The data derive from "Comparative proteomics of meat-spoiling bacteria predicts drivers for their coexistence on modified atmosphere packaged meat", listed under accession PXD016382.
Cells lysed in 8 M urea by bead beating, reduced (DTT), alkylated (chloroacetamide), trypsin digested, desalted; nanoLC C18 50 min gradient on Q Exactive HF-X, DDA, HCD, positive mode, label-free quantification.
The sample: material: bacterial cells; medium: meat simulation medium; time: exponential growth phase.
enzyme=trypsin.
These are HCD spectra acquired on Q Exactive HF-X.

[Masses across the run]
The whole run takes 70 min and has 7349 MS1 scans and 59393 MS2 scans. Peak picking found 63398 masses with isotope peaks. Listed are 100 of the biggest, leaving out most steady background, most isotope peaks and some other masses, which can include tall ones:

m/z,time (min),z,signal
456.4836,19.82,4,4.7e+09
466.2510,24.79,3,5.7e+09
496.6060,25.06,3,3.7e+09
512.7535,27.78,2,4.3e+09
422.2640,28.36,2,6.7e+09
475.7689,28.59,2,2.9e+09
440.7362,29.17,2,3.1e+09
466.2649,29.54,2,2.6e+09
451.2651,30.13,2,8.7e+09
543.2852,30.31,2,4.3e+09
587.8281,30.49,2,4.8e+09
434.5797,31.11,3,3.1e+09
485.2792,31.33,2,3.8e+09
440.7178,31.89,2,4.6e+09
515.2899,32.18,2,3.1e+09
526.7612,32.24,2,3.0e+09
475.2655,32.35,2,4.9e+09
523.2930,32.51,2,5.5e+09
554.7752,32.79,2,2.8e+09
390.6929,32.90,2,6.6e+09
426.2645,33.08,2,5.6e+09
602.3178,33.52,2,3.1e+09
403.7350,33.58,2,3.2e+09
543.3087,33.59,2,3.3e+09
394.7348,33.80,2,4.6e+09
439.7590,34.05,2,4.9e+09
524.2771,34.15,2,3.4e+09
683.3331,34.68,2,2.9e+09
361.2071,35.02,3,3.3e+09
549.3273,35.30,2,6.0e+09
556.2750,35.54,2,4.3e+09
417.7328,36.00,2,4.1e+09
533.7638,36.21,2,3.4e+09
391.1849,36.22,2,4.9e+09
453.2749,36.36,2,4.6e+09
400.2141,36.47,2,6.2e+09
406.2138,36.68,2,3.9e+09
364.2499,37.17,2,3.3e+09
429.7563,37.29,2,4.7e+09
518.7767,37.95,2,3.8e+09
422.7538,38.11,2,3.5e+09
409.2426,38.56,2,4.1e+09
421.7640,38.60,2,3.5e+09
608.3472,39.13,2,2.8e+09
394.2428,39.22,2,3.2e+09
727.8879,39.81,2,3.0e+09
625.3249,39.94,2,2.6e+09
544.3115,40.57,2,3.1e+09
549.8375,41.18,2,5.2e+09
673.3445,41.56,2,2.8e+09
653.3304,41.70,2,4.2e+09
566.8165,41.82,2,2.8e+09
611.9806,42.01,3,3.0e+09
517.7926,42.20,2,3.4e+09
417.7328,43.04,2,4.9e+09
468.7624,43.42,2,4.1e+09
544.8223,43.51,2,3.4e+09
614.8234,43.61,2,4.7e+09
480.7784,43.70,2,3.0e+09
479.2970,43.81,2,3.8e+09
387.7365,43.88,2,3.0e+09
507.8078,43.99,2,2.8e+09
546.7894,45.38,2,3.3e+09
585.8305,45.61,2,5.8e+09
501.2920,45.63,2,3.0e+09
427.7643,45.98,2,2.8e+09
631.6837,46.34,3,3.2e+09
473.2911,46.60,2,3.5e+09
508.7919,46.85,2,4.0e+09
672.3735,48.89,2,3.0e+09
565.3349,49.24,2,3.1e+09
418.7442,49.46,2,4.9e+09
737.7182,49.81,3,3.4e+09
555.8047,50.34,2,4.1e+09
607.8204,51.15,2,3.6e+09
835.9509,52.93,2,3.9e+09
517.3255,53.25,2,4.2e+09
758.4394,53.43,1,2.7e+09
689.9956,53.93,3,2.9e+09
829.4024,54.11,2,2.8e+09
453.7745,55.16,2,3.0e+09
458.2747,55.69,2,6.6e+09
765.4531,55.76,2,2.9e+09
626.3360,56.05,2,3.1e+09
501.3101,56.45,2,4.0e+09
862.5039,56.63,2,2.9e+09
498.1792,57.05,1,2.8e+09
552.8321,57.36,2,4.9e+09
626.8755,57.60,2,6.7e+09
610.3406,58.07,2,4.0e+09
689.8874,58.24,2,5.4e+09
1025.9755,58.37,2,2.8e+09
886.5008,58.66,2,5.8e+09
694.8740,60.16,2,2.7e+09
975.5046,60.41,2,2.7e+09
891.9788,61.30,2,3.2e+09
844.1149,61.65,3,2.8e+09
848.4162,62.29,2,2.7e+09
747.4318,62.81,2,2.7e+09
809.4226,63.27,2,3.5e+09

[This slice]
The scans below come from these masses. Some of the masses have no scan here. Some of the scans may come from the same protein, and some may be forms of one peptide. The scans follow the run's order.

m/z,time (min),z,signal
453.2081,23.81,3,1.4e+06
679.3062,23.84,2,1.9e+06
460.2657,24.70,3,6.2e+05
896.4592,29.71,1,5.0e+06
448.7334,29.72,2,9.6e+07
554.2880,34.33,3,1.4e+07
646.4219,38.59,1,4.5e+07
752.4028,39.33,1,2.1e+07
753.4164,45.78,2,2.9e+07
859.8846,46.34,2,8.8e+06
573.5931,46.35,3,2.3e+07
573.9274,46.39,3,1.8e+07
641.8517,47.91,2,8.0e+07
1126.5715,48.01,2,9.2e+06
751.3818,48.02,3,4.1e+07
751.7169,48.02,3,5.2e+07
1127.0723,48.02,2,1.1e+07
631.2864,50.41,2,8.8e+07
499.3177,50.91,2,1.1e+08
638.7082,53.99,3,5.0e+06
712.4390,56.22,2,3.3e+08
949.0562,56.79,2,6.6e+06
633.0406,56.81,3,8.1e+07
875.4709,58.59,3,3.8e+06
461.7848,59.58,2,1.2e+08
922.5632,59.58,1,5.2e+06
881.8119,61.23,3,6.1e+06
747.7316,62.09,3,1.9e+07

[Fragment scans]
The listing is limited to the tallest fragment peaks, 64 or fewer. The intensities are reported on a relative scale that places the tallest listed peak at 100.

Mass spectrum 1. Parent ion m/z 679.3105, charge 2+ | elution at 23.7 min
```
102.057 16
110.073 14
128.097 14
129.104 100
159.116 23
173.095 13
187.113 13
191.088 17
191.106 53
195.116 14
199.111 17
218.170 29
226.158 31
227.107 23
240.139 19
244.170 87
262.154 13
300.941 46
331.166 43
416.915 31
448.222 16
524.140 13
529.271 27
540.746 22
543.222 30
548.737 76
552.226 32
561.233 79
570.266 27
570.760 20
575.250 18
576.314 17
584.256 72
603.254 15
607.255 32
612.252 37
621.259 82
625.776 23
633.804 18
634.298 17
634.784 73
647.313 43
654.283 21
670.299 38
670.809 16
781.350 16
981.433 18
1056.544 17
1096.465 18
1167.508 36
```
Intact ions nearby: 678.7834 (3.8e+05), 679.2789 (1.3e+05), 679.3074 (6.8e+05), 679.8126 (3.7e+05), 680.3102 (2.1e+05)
Peak assignments: 191.11 [y2], 331.17 [b3], 529.27 [b5], 781.35 [b7], 981.43 [b9], 1096.47 [b10], 548.74 [b10++], 1167.51 [b11], 584.26 [b11++], 634.78 [b12++], 173.10 [y2-H2O], 199.11 [b2-NH3], 575.25 [b11-H2O++], 625.78 [b12-H2O++], 670.30 [precursor-H2O++], 102.06 [imm E], 110.07 [imm H]
Top hit: KSDPTHDAEDATA
Reliability: good

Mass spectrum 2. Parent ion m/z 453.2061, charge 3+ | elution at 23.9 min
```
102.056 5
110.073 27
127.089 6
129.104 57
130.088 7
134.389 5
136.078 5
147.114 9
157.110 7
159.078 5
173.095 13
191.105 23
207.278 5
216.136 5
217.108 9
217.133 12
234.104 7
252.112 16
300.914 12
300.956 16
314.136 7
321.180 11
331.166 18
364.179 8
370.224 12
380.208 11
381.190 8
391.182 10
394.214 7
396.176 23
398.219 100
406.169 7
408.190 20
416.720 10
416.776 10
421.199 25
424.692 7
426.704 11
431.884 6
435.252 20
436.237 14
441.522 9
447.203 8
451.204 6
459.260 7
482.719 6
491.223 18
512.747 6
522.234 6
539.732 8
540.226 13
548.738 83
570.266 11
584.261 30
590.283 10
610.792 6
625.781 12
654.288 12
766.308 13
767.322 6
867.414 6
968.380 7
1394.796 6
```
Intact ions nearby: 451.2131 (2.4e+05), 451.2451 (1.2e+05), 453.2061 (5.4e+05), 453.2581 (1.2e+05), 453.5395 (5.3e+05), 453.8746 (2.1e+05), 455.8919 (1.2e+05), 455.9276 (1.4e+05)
Same neutral mass as scan 1, at another charge and at about the same time. The peaks in common include that scan's b3, b10++, b11++ and y2.
Peak assignments: 191.11 [y2], 216.14 [b2], 331.17 [b3], 391.18 [b7++], 426.70 [b8++], 491.22 [b9++], 548.74 [b10++], 584.26 [b11++], 173.10 [y2-H2O], 406.17 [y8-H2O++], 314.14 [b3-NH3], 539.73 [b10-H2O++], 540.23 [b10-NH3++], 625.78 [b12-H2O++], 447.20 [precursor-H2O+++], 522.23 [internal PTHDA], 102.06 [imm E], 110.07 [imm H]
Top hit: KSDPTHDAEDATA
Reliability: firm

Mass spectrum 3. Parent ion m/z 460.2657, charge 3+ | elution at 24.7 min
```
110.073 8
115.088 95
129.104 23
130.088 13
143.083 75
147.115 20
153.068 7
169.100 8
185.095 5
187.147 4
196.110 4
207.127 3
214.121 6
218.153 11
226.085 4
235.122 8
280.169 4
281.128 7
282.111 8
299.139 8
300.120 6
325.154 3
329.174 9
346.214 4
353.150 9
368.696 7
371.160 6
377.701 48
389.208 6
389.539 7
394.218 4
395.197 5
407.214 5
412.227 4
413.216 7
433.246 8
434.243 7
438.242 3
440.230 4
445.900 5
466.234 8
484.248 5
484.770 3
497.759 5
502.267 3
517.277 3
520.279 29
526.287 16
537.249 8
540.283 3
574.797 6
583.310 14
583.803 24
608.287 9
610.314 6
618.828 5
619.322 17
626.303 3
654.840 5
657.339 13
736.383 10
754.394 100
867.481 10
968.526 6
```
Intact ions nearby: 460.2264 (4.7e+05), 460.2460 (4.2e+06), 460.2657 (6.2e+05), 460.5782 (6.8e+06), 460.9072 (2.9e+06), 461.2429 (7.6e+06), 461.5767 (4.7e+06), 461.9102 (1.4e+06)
Peak assignments: no ion series assigned
Top hit: no peptide assigned

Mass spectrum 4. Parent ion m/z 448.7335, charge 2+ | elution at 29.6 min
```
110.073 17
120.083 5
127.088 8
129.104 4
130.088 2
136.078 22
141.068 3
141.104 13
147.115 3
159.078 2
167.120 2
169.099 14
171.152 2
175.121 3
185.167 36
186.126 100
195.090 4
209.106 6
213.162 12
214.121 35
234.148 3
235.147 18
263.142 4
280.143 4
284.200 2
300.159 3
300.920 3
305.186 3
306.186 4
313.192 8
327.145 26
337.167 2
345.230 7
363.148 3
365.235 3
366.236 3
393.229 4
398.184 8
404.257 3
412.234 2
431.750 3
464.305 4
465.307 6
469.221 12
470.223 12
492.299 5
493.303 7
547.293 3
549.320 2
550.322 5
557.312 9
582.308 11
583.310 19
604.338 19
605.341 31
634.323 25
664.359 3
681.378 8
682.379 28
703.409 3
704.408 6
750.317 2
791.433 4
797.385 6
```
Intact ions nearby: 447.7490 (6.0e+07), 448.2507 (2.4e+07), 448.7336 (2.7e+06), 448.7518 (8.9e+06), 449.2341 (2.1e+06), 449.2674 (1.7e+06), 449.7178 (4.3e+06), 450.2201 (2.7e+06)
Peak assignments: 175.12 [y1], 345.23 [y3], 547.29 [y5], 634.32 [y6], 797.39 [y7], 263.14 [b2], 235.15 [a2], 136.08 [imm Y]
Top hit: VYSSDLGR
Reliability: good

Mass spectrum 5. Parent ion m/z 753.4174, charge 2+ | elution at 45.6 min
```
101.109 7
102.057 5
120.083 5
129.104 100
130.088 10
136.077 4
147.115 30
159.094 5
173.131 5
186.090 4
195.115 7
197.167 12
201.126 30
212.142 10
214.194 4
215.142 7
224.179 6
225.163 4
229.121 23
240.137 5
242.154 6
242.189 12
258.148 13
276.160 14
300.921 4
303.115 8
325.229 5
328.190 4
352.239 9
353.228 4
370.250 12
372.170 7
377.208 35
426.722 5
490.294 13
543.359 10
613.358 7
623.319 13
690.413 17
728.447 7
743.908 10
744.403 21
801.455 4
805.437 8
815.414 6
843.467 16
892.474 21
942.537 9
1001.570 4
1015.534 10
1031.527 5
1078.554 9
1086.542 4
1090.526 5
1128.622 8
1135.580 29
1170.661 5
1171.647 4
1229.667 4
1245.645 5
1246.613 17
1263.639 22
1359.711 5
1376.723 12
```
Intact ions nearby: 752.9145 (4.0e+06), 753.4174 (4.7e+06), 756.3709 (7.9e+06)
Peak assignments: 147.12 [y1], 276.16 [y2], 377.21 [y3], 490.29 [y4], 690.41 [y6], 805.44 [y7], 892.47 [y8], 1078.55 [y9], 1135.58 [y10], 1263.64 [y11], 1376.72 [y12], 242.19 [b2], 370.25 [b3], 613.36 [b5], 815.41 [b7], 1015.53 [b9], 1128.62 [b10], 1229.67 [b11], 129.10 [y1-H2O], 130.09 [y1-NH3], 258.15 [y2-H2O], 1246.61 [y11-NH3], 623.32 [y11-H2O++], 224.18 [b2-H2O], 225.16 [b2-NH3], 352.24 [b3-H2O], 101.11 [a1], 214.19 [a2], 743.91 [precursor-H2O++], 744.40 [precursor-NH3++], 173.13 [internal SL-CO], 186.09 [internal QG], 201.13 [internal SL], 215.14 [internal LT], 242.15 [internal IQ], 372.17 [internal QGW], 102.06 [imm E], 159.09 [imm W]
Top hit: KIQGWSDSLLTEK at M+1
Reliability: firm

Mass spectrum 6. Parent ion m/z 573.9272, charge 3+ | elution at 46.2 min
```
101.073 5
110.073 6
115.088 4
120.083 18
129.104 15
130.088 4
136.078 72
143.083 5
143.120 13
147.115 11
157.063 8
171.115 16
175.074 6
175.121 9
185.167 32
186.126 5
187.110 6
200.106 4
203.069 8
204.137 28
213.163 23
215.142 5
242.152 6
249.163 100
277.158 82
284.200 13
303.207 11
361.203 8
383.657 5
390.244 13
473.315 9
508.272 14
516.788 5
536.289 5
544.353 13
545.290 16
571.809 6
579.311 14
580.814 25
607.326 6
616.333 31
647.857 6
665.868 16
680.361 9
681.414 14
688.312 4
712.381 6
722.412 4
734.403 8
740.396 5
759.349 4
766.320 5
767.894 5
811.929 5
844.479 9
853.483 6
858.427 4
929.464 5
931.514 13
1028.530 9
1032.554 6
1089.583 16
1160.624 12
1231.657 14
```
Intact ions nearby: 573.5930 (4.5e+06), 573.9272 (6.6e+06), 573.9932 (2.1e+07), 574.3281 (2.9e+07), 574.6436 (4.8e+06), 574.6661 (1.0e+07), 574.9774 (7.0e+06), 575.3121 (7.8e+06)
Peak assignments: 175.12 [y1], 361.20 [y2], 508.27 [y3], 579.31 [y4], 680.36 [y5], 203.07 [b2], 175.07 [a2], 110.07 [imm H], 120.08 [imm F]
Top hit: SDPTHDAEDATAFWR at M+1
Reliability: good

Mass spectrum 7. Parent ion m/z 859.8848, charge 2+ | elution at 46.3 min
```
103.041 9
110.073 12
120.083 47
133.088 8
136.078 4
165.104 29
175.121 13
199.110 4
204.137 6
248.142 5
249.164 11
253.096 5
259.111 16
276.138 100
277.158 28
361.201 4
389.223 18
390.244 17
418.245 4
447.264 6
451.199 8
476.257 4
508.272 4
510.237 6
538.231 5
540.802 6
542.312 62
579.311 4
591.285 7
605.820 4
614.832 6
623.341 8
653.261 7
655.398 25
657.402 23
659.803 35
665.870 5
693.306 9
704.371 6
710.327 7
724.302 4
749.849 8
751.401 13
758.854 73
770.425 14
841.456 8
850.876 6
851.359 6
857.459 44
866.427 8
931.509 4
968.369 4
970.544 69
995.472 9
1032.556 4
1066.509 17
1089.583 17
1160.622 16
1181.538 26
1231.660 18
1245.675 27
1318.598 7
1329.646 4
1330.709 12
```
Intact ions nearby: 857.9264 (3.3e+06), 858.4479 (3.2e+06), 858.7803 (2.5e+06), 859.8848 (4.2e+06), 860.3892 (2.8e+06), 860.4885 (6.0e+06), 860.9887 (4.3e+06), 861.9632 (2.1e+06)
Peak assignments: 175.12 [y1], 361.20 [y2], 508.27 [y3], 579.31 [y4], 751.40 [y6], 866.43 [y7], 995.47 [y8], 1066.51 [y9], 1181.54 [y10], 1318.60 [y11], 659.80 [y11++], 710.33 [y12++], 758.85 [y13++], 538.23 [b5], 653.26 [b6], 724.30 [b7], 968.37 [b9], 749.85 [y13-H2O++], 510.24 [a5], 850.88 [precursor-H2O++], 451.20 [internal DPTH], 110.07 [imm H], 120.08 [imm F]
Top hit: SDPTHDAEDATAFWR
Reliability: firm
Another precursor seems to contribute: LYIVAAGTSYHAGLVGK/2 at m/z 860.49, with 204.14 [y2], 277.16 [b2], 390.24 [b3], 931.51 [y9], 1032.56 [y10], 1089.58 [y11], 1160.62 [y12], 1231.66 [y13]

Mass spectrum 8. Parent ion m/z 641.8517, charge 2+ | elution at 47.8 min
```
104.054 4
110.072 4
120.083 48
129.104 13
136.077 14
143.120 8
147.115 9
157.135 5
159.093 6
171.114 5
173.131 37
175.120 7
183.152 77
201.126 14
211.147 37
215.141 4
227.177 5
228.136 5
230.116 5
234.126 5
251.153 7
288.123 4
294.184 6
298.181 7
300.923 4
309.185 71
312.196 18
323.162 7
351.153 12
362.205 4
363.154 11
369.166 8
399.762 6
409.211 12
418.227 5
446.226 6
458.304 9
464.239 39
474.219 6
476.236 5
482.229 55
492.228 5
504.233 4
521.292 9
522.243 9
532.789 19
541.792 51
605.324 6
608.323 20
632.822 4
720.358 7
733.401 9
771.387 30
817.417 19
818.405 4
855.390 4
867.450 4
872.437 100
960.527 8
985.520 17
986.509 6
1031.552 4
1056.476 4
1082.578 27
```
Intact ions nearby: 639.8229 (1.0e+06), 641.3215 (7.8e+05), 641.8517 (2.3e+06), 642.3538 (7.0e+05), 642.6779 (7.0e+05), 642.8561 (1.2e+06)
Peak assignments: 175.12 [y1], 521.29 [y4], 608.32 [y5], 771.39 [y6], 872.44 [y7], 985.52 [y8], 1082.58 [y9], 541.79 [y9++], 201.13 [b2], 298.18 [b3], 532.79 [y9-H2O++], 173.13 [a2], 183.15 [internal LP-CO], 211.15 [internal LP], 215.14 [internal IT], 294.18 [internal PIT-H2O], 312.20 [internal PIT], 120.08 [imm F], 136.08 [imm Y]
Top hit: SLPITYSAQFR
Reliability: firm

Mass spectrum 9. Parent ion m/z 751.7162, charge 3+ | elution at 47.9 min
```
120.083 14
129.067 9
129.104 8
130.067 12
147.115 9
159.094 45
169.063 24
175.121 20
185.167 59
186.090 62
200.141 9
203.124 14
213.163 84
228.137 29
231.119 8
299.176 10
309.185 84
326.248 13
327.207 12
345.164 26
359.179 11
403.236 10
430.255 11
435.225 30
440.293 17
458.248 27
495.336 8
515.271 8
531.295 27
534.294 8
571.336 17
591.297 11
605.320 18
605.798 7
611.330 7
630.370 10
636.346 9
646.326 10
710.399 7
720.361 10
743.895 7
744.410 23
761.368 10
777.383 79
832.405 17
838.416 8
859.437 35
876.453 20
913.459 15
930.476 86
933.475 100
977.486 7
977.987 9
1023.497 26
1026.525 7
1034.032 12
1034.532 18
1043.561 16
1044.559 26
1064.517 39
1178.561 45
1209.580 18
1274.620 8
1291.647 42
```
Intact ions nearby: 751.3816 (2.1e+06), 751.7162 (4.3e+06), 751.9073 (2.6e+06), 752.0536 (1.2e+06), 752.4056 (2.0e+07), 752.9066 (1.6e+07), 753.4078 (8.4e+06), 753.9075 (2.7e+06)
Peak assignments: 175.12 [y1], 403.24 [y3], 531.30 [y4], 630.37 [y5], 744.41 [y6], 859.44 [y7], 930.48 [y8], 1043.56 [y9], 977.49 [y17++], 1034.03 [y18++], 186.09 [b2], 299.18 [b3], 838.42 [b8], 1023.50 [b10], 1209.58 [b11], 169.06 [b2-NH3], 159.09 [imm W], 977.99 [y17++ 13C], 1034.53 [y18++ 13C], 1044.56 [y9 13C]
Top hit: GQLEATHTGQWIADNVQLDR at M+1
Reliability: good
Another precursor seems to contribute: IVLNMGVGDAVSNSK/2 at m/z 752.40, with 147.12 [y1], 213.16 [b2], 326.25 [b3], 435.23 [y4], 440.29 [b4], 534.29 [y5], 571.34 [b5], 720.36 [y7], 777.38 [y8], 876.45 [y9], 933.48 [y10], 1064.52 [y11], 1178.56 [y12], 1291.65 [y13]

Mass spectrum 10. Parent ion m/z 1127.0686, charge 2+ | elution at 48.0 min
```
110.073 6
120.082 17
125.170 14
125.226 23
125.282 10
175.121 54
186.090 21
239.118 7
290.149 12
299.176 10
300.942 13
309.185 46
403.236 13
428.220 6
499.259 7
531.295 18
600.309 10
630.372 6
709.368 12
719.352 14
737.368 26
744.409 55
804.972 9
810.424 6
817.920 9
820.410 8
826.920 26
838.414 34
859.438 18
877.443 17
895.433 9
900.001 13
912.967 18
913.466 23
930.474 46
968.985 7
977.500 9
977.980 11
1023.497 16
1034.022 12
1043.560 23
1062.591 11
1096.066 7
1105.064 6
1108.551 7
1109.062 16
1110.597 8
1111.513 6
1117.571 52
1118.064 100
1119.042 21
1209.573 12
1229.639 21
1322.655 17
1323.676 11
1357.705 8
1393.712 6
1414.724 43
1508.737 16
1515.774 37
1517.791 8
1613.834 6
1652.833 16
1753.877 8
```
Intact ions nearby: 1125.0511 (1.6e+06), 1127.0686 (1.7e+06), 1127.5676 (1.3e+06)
Peak assignments: 175.12 [y1], 290.15 [y2], 403.24 [y3], 531.30 [y4], 630.37 [y5], 744.41 [y6], 859.44 [y7], 930.47 [y8], 1043.56 [y9], 1229.64 [y10], 1357.71 [y11], 1414.72 [y12], 1515.77 [y13], 1652.83 [y14], 826.92 [y14++], 1753.88 [y15], 877.44 [y15++], 912.97 [y16++], 1034.02 [y18++], 186.09 [b2], 299.18 [b3], 428.22 [b4], 499.26 [b5], 600.31 [b6], 737.37 [b7], 838.41 [b8], 895.43 [b9], 1023.50 [b10], 1209.57 [b11], 1322.66 [b12], 1393.71 [b13], 1508.74 [b14], 817.92 [y14-H2O++], 968.99 [y17-NH3++], 719.35 [b7-H2O], 820.41 [b8-H2O], 709.37 [a7], 810.42 [a8], 1117.57 [precursor-H2O++], 1118.06 [precursor-NH3++], 239.12 [internal TH], 110.07 [imm H], 913.47 [y16++ 13C]
Top hit: GQLEATHTGQWIADNVQLDR at M+1
Reliability: good

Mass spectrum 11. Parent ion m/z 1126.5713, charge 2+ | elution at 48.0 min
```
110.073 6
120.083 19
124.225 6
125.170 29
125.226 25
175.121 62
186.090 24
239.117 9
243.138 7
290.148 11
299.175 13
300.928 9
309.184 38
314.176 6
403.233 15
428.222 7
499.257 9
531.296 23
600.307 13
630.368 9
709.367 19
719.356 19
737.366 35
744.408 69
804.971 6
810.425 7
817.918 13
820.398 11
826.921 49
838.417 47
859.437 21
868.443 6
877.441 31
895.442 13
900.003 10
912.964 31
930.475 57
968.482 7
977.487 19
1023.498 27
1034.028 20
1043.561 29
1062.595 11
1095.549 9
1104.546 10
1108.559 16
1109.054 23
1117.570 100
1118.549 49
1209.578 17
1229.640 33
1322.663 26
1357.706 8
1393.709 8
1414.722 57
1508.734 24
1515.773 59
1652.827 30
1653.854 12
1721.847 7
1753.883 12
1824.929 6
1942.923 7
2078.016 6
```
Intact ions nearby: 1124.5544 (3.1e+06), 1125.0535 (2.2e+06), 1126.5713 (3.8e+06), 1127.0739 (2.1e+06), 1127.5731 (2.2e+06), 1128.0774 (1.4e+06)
Peak assignments: 175.12 [y1], 290.15 [y2], 403.23 [y3], 531.30 [y4], 630.37 [y5], 744.41 [y6], 859.44 [y7], 930.48 [y8], 1043.56 [y9], 1229.64 [y10], 1357.71 [y11], 1414.72 [y12], 1515.77 [y13], 1652.83 [y14], 826.92 [y14++], 1753.88 [y15], 877.44 [y15++], 1824.93 [y16], 912.96 [y16++], 977.49 [y17++], 1034.03 [y18++], 186.09 [b2], 299.18 [b3], 428.22 [b4], 499.26 [b5], 600.31 [b6], 737.37 [b7], 838.42 [b8], 895.44 [b9], 1023.50 [b10], 1209.58 [b11], 1322.66 [b12], 1393.71 [b13], 1508.73 [b14], 1721.85 [b16], 2078.02 [b19], 817.92 [y14-H2O++], 868.44 [y15-H2O++], 968.48 [y17-H2O++], 719.36 [b7-H2O], 820.40 [b8-H2O], 709.37 [a7], 810.43 [a8], 1117.57 [precursor-H2O++], 239.12 [internal TH], 243.14 [internal LE], 314.18 [internal LEA], 110.07 [imm H]
Top hit: GQLEATHTGQWIADNVQLDR
Reliability: firm

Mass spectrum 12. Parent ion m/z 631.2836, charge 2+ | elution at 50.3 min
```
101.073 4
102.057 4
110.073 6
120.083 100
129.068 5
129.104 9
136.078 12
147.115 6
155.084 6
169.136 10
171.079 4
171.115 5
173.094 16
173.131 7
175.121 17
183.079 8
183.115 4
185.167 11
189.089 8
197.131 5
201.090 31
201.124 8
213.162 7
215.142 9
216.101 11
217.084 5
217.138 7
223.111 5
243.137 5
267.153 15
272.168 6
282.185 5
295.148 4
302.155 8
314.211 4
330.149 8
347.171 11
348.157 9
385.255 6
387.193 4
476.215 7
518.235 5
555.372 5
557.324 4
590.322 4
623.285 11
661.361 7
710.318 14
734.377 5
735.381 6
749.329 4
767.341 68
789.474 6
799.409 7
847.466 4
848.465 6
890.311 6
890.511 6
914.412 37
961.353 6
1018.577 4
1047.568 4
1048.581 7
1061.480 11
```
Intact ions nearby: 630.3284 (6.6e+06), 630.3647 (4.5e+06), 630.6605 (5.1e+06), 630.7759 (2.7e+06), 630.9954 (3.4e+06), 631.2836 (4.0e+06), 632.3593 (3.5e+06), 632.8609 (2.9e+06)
Peak assignments: 175.12 [y1], 347.17 [y3], 476.22 [y4], 623.29 [y5], 710.32 [y6], 767.34 [y7], 914.41 [y8], 1061.48 [y9], 201.09 [b2], 348.16 [b3], 749.33 [y7-H2O], 183.08 [b2-H2O], 330.15 [b3-H2O], 102.06 [a1], 173.09 [a2], 267.15 [internal FF-CO], 295.15 [internal FF], 120.08 [imm F]
Top hit: EAFFGSFEGDR
Reliability: firm

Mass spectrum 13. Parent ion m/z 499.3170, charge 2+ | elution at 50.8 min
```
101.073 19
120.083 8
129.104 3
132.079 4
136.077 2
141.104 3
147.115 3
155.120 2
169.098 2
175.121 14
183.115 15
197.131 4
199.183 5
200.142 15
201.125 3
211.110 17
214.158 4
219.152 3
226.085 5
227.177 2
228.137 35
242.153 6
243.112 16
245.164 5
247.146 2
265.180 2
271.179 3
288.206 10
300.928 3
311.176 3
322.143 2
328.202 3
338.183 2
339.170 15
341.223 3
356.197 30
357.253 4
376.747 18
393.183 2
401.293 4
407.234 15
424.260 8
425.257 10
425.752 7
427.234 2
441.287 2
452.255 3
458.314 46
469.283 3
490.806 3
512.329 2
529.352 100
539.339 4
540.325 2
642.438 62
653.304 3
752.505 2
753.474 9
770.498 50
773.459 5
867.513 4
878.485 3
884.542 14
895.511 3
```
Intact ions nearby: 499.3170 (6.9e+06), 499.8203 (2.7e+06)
Peak assignments: 175.12 [y1], 288.21 [y2], 401.29 [y3], 458.31 [y4], 529.35 [y5], 265.18 [y5++], 642.44 [y6], 770.50 [y7], 884.54 [y8], 228.14 [b2], 356.20 [b3], 469.28 [b4], 540.33 [b5], 271.18 [y2-NH3], 441.29 [y4-NH3], 512.33 [y5-NH3], 753.47 [y7-NH3], 867.51 [y8-NH3], 211.11 [b2-NH3], 338.18 [b3-H2O], 339.17 [b3-NH3], 452.26 [b4-NH3], 200.14 [a2], 328.20 [a3], 490.81 [precursor-NH3++], 199.18 [internal LL-CO], 214.16 [internal QL-CO], 227.18 [internal LL], 242.15 [internal QL], 243.11 [internal NQ], 427.23 [internal NQLA], 101.07 [imm Q]
Top hit: LNQLAGLLR
Reliability: firm

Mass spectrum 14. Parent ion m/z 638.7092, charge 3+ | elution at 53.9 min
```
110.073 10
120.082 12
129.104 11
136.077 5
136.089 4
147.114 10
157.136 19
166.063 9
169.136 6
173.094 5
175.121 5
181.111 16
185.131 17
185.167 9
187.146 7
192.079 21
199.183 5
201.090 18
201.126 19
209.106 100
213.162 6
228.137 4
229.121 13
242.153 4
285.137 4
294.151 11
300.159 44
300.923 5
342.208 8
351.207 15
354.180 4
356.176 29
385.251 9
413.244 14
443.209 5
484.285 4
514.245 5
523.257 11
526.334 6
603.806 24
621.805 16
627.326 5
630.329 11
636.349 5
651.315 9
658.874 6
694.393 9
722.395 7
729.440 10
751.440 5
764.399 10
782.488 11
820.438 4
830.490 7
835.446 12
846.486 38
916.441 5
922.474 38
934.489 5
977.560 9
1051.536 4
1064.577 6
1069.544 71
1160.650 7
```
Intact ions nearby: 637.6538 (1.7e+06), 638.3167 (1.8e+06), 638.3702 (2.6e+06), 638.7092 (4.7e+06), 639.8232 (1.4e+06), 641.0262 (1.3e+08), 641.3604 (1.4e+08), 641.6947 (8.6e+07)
Peak assignments: 147.11 [y1], 294.15 [y2], 636.35 [y5], 846.49 [y7], 1160.65 [y10], 658.87 [y12++], 694.39 [y13++], 185.13 [b2], 300.16 [b3], 413.24 [b4], 526.33 [b5], 129.10 [y1-H2O], 782.49 [y7-CH4SO], 157.14 [a2], 385.25 [a4], 228.14 [internal AGV], 242.15 [internal LAG], 342.21 [internal DLL]
Top hit: IADLLAGVNTVPIKVDM(ox)K at M+1
Reliability: firm

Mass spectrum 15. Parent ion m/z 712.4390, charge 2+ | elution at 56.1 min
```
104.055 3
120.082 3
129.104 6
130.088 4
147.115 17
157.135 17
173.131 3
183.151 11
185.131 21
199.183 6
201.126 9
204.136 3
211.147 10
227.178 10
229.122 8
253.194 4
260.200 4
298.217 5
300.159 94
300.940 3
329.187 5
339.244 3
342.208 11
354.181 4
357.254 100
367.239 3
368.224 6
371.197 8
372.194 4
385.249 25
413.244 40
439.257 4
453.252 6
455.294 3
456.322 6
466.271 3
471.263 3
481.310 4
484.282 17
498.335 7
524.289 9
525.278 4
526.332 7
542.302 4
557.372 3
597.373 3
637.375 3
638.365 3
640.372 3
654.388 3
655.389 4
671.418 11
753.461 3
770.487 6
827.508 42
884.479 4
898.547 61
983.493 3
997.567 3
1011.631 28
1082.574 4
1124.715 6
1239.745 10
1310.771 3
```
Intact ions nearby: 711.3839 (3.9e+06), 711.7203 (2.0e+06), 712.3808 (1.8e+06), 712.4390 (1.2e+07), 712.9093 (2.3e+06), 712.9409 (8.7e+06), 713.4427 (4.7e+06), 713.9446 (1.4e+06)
Peak assignments: 147.12 [y1], 260.20 [y2], 357.25 [y3], 456.32 [y4], 557.37 [y5], 671.42 [y6], 770.49 [y7], 827.51 [y8], 898.55 [y9], 1011.63 [y10], 1124.72 [y11], 1239.75 [y12], 1310.77 [y13], 185.13 [b2], 300.16 [b3], 413.24 [b4], 526.33 [b5], 597.37 [b6], 654.39 [b7], 753.46 [b8], 129.10 [y1-H2O], 130.09 [y1-NH3], 339.24 [y3-H2O], 157.14 [a2], 385.25 [a4], 498.34 [a5], 173.13 [internal TV-CO], 183.15 [internal PI-CO], 199.18 [internal LL-CO], 201.13 [internal TV], 211.15 [internal PI], 227.18 [internal LL], 229.12 [internal DL], 298.22 [internal LLA], 342.21 [internal DLL], 372.19 [internal GVNT]
Top hit: IADLLAGVNTVPIK
Reliability: firm

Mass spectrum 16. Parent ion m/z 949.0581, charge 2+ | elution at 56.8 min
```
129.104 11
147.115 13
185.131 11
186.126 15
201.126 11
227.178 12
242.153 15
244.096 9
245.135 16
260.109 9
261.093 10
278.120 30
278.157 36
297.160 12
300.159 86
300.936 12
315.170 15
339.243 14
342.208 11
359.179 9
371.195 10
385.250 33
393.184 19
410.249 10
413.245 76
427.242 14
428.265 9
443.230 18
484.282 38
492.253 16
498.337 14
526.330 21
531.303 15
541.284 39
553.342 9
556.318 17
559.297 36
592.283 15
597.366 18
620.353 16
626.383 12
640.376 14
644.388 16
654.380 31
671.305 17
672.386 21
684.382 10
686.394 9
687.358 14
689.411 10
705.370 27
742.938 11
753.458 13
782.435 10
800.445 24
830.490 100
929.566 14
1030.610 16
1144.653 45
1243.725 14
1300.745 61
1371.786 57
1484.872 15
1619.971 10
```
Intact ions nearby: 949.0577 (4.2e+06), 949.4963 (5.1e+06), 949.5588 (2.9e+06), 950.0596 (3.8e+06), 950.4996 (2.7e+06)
Relative to scan 15, this peptide measures about 473.24 Da heavier. The peaks in common include scan 15's b2, b3, b4, b5, b6, b8 and y1. Shifted by that mass: scan 15's y3 to 830.49 (y7 here), y4 to 929.57 (y8 here), y5 to 1030.61 (y9 here), y6 to 1144.65 (y10 here), y7 to 1243.73 (y11 here).
Peak assignments: 147.12 [y1], 278.16 [y2], 393.18 [y3], 492.25 [y4], 620.35 [y5], 830.49 [y7], 929.57 [y8], 1030.61 [y9], 1144.65 [y10], 1243.73 [y11], 1300.75 [y12], 1371.79 [y13], 686.39 [y13++], 1484.87 [y14], 742.94 [y14++], 185.13 [b2], 300.16 [b3], 413.25 [b4], 526.33 [b5], 597.37 [b6], 753.46 [b8], 1619.97 [b16], 129.10 [y1-H2O], 385.25 [a4], 498.34 [a5], 201.13 [internal TV], 227.18 [internal LL], 242.15 [internal LAG], 297.16 [internal VNT-H2O], 315.17 [internal VNT], 339.24 [internal PIK], 342.21 [internal DLL], 553.34 [internal PIKVD], 684.38 [internal PIKVDM]
Top hit: IADLLAGVNTVPIKVDMK
Reliability: firm

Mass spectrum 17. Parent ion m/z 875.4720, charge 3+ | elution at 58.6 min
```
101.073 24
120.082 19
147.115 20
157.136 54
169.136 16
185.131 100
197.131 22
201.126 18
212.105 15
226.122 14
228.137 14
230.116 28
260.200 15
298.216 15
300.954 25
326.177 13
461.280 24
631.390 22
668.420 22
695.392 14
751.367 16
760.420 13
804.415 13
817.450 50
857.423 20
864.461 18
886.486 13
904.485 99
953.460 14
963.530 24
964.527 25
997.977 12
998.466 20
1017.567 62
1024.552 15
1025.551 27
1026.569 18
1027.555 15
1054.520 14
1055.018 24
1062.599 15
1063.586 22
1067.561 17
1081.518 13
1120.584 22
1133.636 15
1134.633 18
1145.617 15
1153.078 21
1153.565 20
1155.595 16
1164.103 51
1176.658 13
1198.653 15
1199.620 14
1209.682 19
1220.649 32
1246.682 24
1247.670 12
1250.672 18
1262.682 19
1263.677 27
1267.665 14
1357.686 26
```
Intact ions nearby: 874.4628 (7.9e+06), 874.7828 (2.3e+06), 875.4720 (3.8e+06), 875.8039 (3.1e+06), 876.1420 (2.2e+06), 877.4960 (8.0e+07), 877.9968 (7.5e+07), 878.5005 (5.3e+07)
Peak assignments: 147.12 [y1], 260.20 [y2], 461.28 [y4], 631.39 [y6], 760.42 [y7], 817.45 [y8], 904.49 [y9], 1017.57 [y10], 1145.62 [y11], 1246.68 [y12], 886.49 [y16++], 1120.58 [y21++], 1164.10 [y22++], 1220.65 [y23++], 185.13 [b2], 298.22 [b3], 1250.67 [b12], 804.42 [b15++], 1155.60 [y22-NH3++], 157.14 [a2], 201.13 [internal LS], 212.11 [internal QT-H2O], 228.14 [internal NI], 230.12 [internal QT], 101.07 [imm Q], 120.08 [imm F]
Top hit: LALSND(-h2o)GISHFIQTQLSGEGLSNIK
Reliability: tentative
Next best: LALSNDGIS(-h2o)HFIQTQLSGEGLSNIK, speculative
The doubt is over which residue is modified.

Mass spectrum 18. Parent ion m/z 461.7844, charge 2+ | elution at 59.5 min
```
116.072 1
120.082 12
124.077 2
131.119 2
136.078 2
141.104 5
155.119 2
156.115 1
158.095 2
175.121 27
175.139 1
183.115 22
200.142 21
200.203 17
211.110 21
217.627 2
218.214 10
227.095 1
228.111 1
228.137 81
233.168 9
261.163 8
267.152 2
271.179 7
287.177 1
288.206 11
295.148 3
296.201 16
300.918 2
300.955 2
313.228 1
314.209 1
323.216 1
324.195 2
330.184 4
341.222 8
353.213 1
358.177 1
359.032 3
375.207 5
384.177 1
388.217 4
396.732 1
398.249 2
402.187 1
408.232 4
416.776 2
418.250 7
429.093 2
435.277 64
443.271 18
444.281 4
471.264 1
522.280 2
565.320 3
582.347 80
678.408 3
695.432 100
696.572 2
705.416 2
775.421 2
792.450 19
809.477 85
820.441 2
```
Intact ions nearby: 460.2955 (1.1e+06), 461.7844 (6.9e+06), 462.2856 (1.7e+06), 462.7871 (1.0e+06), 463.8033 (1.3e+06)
Peak assignments: 175.12 [y1], 288.21 [y2], 435.28 [y3], 582.35 [y4], 695.43 [y5], 809.48 [y6], 228.14 [b2], 341.22 [b3], 158.10 [y1-NH3], 271.18 [y2-NH3], 418.25 [y3-NH3], 565.32 [y4-NH3], 678.41 [y5-NH3], 792.45 [y6-NH3], 396.73 [y6-NH3++], 211.11 [b2-NH3], 324.20 [b3-NH3], 471.26 [b4-NH3], 200.14 [a2], 313.23 [a3], 233.17 [internal LF-CO], 261.16 [internal LF], 267.15 [internal FF-CO], 295.15 [internal FF], 375.21 [internal NLF], 408.23 [internal LFF], 522.28 [internal NLFF], 120.08 [imm F]
Top hit: INLFFIR
Reliability: firm

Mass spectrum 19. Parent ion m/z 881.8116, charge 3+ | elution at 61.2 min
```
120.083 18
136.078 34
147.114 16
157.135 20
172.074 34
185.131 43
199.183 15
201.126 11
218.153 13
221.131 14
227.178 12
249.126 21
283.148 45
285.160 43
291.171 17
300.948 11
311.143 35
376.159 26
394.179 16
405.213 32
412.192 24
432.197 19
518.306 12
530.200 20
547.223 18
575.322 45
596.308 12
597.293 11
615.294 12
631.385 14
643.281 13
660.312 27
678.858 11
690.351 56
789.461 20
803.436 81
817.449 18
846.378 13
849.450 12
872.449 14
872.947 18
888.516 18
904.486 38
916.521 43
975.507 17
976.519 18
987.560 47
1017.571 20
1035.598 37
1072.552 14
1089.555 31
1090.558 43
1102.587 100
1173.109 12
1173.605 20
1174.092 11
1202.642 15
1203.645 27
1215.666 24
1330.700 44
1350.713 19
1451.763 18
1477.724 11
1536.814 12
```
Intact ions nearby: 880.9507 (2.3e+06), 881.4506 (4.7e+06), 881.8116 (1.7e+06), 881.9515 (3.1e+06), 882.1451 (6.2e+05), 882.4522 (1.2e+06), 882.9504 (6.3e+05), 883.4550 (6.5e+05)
Peak assignments: 147.11 [y1], 631.39 [y6], 817.45 [y8], 904.49 [y9], 1017.57 [y10], 1173.11 [y22++], 185.13 [b2], 596.31 [b6-H2O], 597.29 [b6-NH3], 157.14 [a2], 120.08 [imm F], 1173.61 [y22++ 13C]
Top hit: LALSNDGISHFIQTQLSGEGLSNIK at M+1
Reliability: good

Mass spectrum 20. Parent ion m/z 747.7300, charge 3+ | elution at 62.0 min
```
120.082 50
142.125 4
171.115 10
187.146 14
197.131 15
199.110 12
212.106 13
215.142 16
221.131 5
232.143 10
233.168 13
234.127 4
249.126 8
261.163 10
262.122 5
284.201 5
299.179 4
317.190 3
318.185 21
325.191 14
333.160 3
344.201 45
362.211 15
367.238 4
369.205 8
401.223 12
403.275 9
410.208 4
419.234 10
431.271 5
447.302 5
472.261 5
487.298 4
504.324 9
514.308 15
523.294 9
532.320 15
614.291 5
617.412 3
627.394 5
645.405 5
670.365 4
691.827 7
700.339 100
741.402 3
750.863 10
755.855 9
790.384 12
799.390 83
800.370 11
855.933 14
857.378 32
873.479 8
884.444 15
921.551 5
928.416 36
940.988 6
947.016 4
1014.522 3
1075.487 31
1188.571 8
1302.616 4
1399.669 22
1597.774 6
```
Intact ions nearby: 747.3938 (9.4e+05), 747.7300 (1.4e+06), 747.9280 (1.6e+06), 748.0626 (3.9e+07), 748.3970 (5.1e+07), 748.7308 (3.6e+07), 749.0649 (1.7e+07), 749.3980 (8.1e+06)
Peak assignments: 873.48 [y16++], 947.02 [y17++], 120.08 [imm F]
Top hit: EAFFGSFEGDRLNQLAGLLR at M+1
Reliability: tentative

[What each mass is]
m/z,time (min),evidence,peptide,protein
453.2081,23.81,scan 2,KSDPTHDAEDATA,Phosphoglycerate mutase family (A0ABM9V534)
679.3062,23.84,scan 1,KSDPTHDAEDATA,Phosphoglycerate mutase family (A0ABM9V534)
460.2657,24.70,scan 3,unknown,-
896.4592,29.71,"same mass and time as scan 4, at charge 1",VYSSDLGR,Phosphoglycerate mutase family (A0ABM9V534)
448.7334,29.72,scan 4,VYSSDLGR,Phosphoglycerate mutase family (A0ABM9V534)
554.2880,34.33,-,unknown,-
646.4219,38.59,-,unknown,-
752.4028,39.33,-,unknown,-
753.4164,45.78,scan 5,KIQGWSDSLLTEK at M+1,Phosphoglycerate mutase family (A0ABM9V534)
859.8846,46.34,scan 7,SDPTHDAEDATAFWR,Phosphoglycerate mutase family (A0ABM9V534)
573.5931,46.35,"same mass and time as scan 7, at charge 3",SDPTHDAEDATAFWR,Phosphoglycerate mutase family (A0ABM9V534)
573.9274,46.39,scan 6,SDPTHDAEDATAFWR at M+1,Phosphoglycerate mutase family (A0ABM9V534)
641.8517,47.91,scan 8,SLPITYSAQFR,Phosphoglycerate mutase family (A0ABM9V534)
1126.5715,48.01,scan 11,GQLEATHTGQWIADNVQLDR,Phosphoglycerate mutase family (A0ABM9V534)
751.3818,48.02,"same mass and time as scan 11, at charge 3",GQLEATHTGQWIADNVQLDR,Phosphoglycerate mutase family (A0ABM9V534)
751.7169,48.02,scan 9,GQLEATHTGQWIADNVQLDR at M+1,Phosphoglycerate mutase family (A0ABM9V534)
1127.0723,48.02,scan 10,GQLEATHTGQWIADNVQLDR at M+1,Phosphoglycerate mutase family (A0ABM9V534)
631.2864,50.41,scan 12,EAFFGSFEGDR,Phosphoglycerate mutase family (A0ABM9V534)
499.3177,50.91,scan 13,LNQLAGLLR,Phosphoglycerate mutase family (A0ABM9V534)
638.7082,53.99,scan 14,IADLLAGVNTVPIKVDM(ox)K at M+1,amaP
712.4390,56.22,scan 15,IADLLAGVNTVPIK,amaP
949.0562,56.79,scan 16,IADLLAGVNTVPIKVDMK,amaP
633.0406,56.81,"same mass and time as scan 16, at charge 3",IADLLAGVNTVPIKVDMK,amaP
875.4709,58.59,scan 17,LALSND(-h2o)GISHFIQTQLSGEGLSNIK (uncertain),"amaP, if the peptide is right"
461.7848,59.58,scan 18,INLFFIR,Phosphoglycerate mutase family (A0ABM9V534)
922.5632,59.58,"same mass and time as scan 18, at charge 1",INLFFIR,Phosphoglycerate mutase family (A0ABM9V534)
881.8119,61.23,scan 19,LALSNDGISHFIQTQLSGEGLSNIK at M+1,amaP
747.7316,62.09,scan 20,EAFFGSFEGDRLNQLAGLLR at M+1 (uncertain),"Phosphoglycerate mutase family (A0ABM9V534), if the peptide is right"

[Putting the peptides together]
- Scans 1, 2, 4, 5, 6, 7, 8, 9, 10, 11, 12, 13 and 18: 9 peptides of Phosphoglycerate mutase family (C122C_0018, A0ABM9V534). These scans cover residues 4-10, 21-61, 78-108 and 134-149 of its 217 residues. Scan 20 may belong here too.
- Scans 14, 15, 16 and 19: 3 peptides of Alkaline shock response membrane anchor protein AmaP (amaP, A0A9Q3XVF0). These scans cover residues 89-113 and 152-169 of its 184 residues. Scan 17 may belong here too.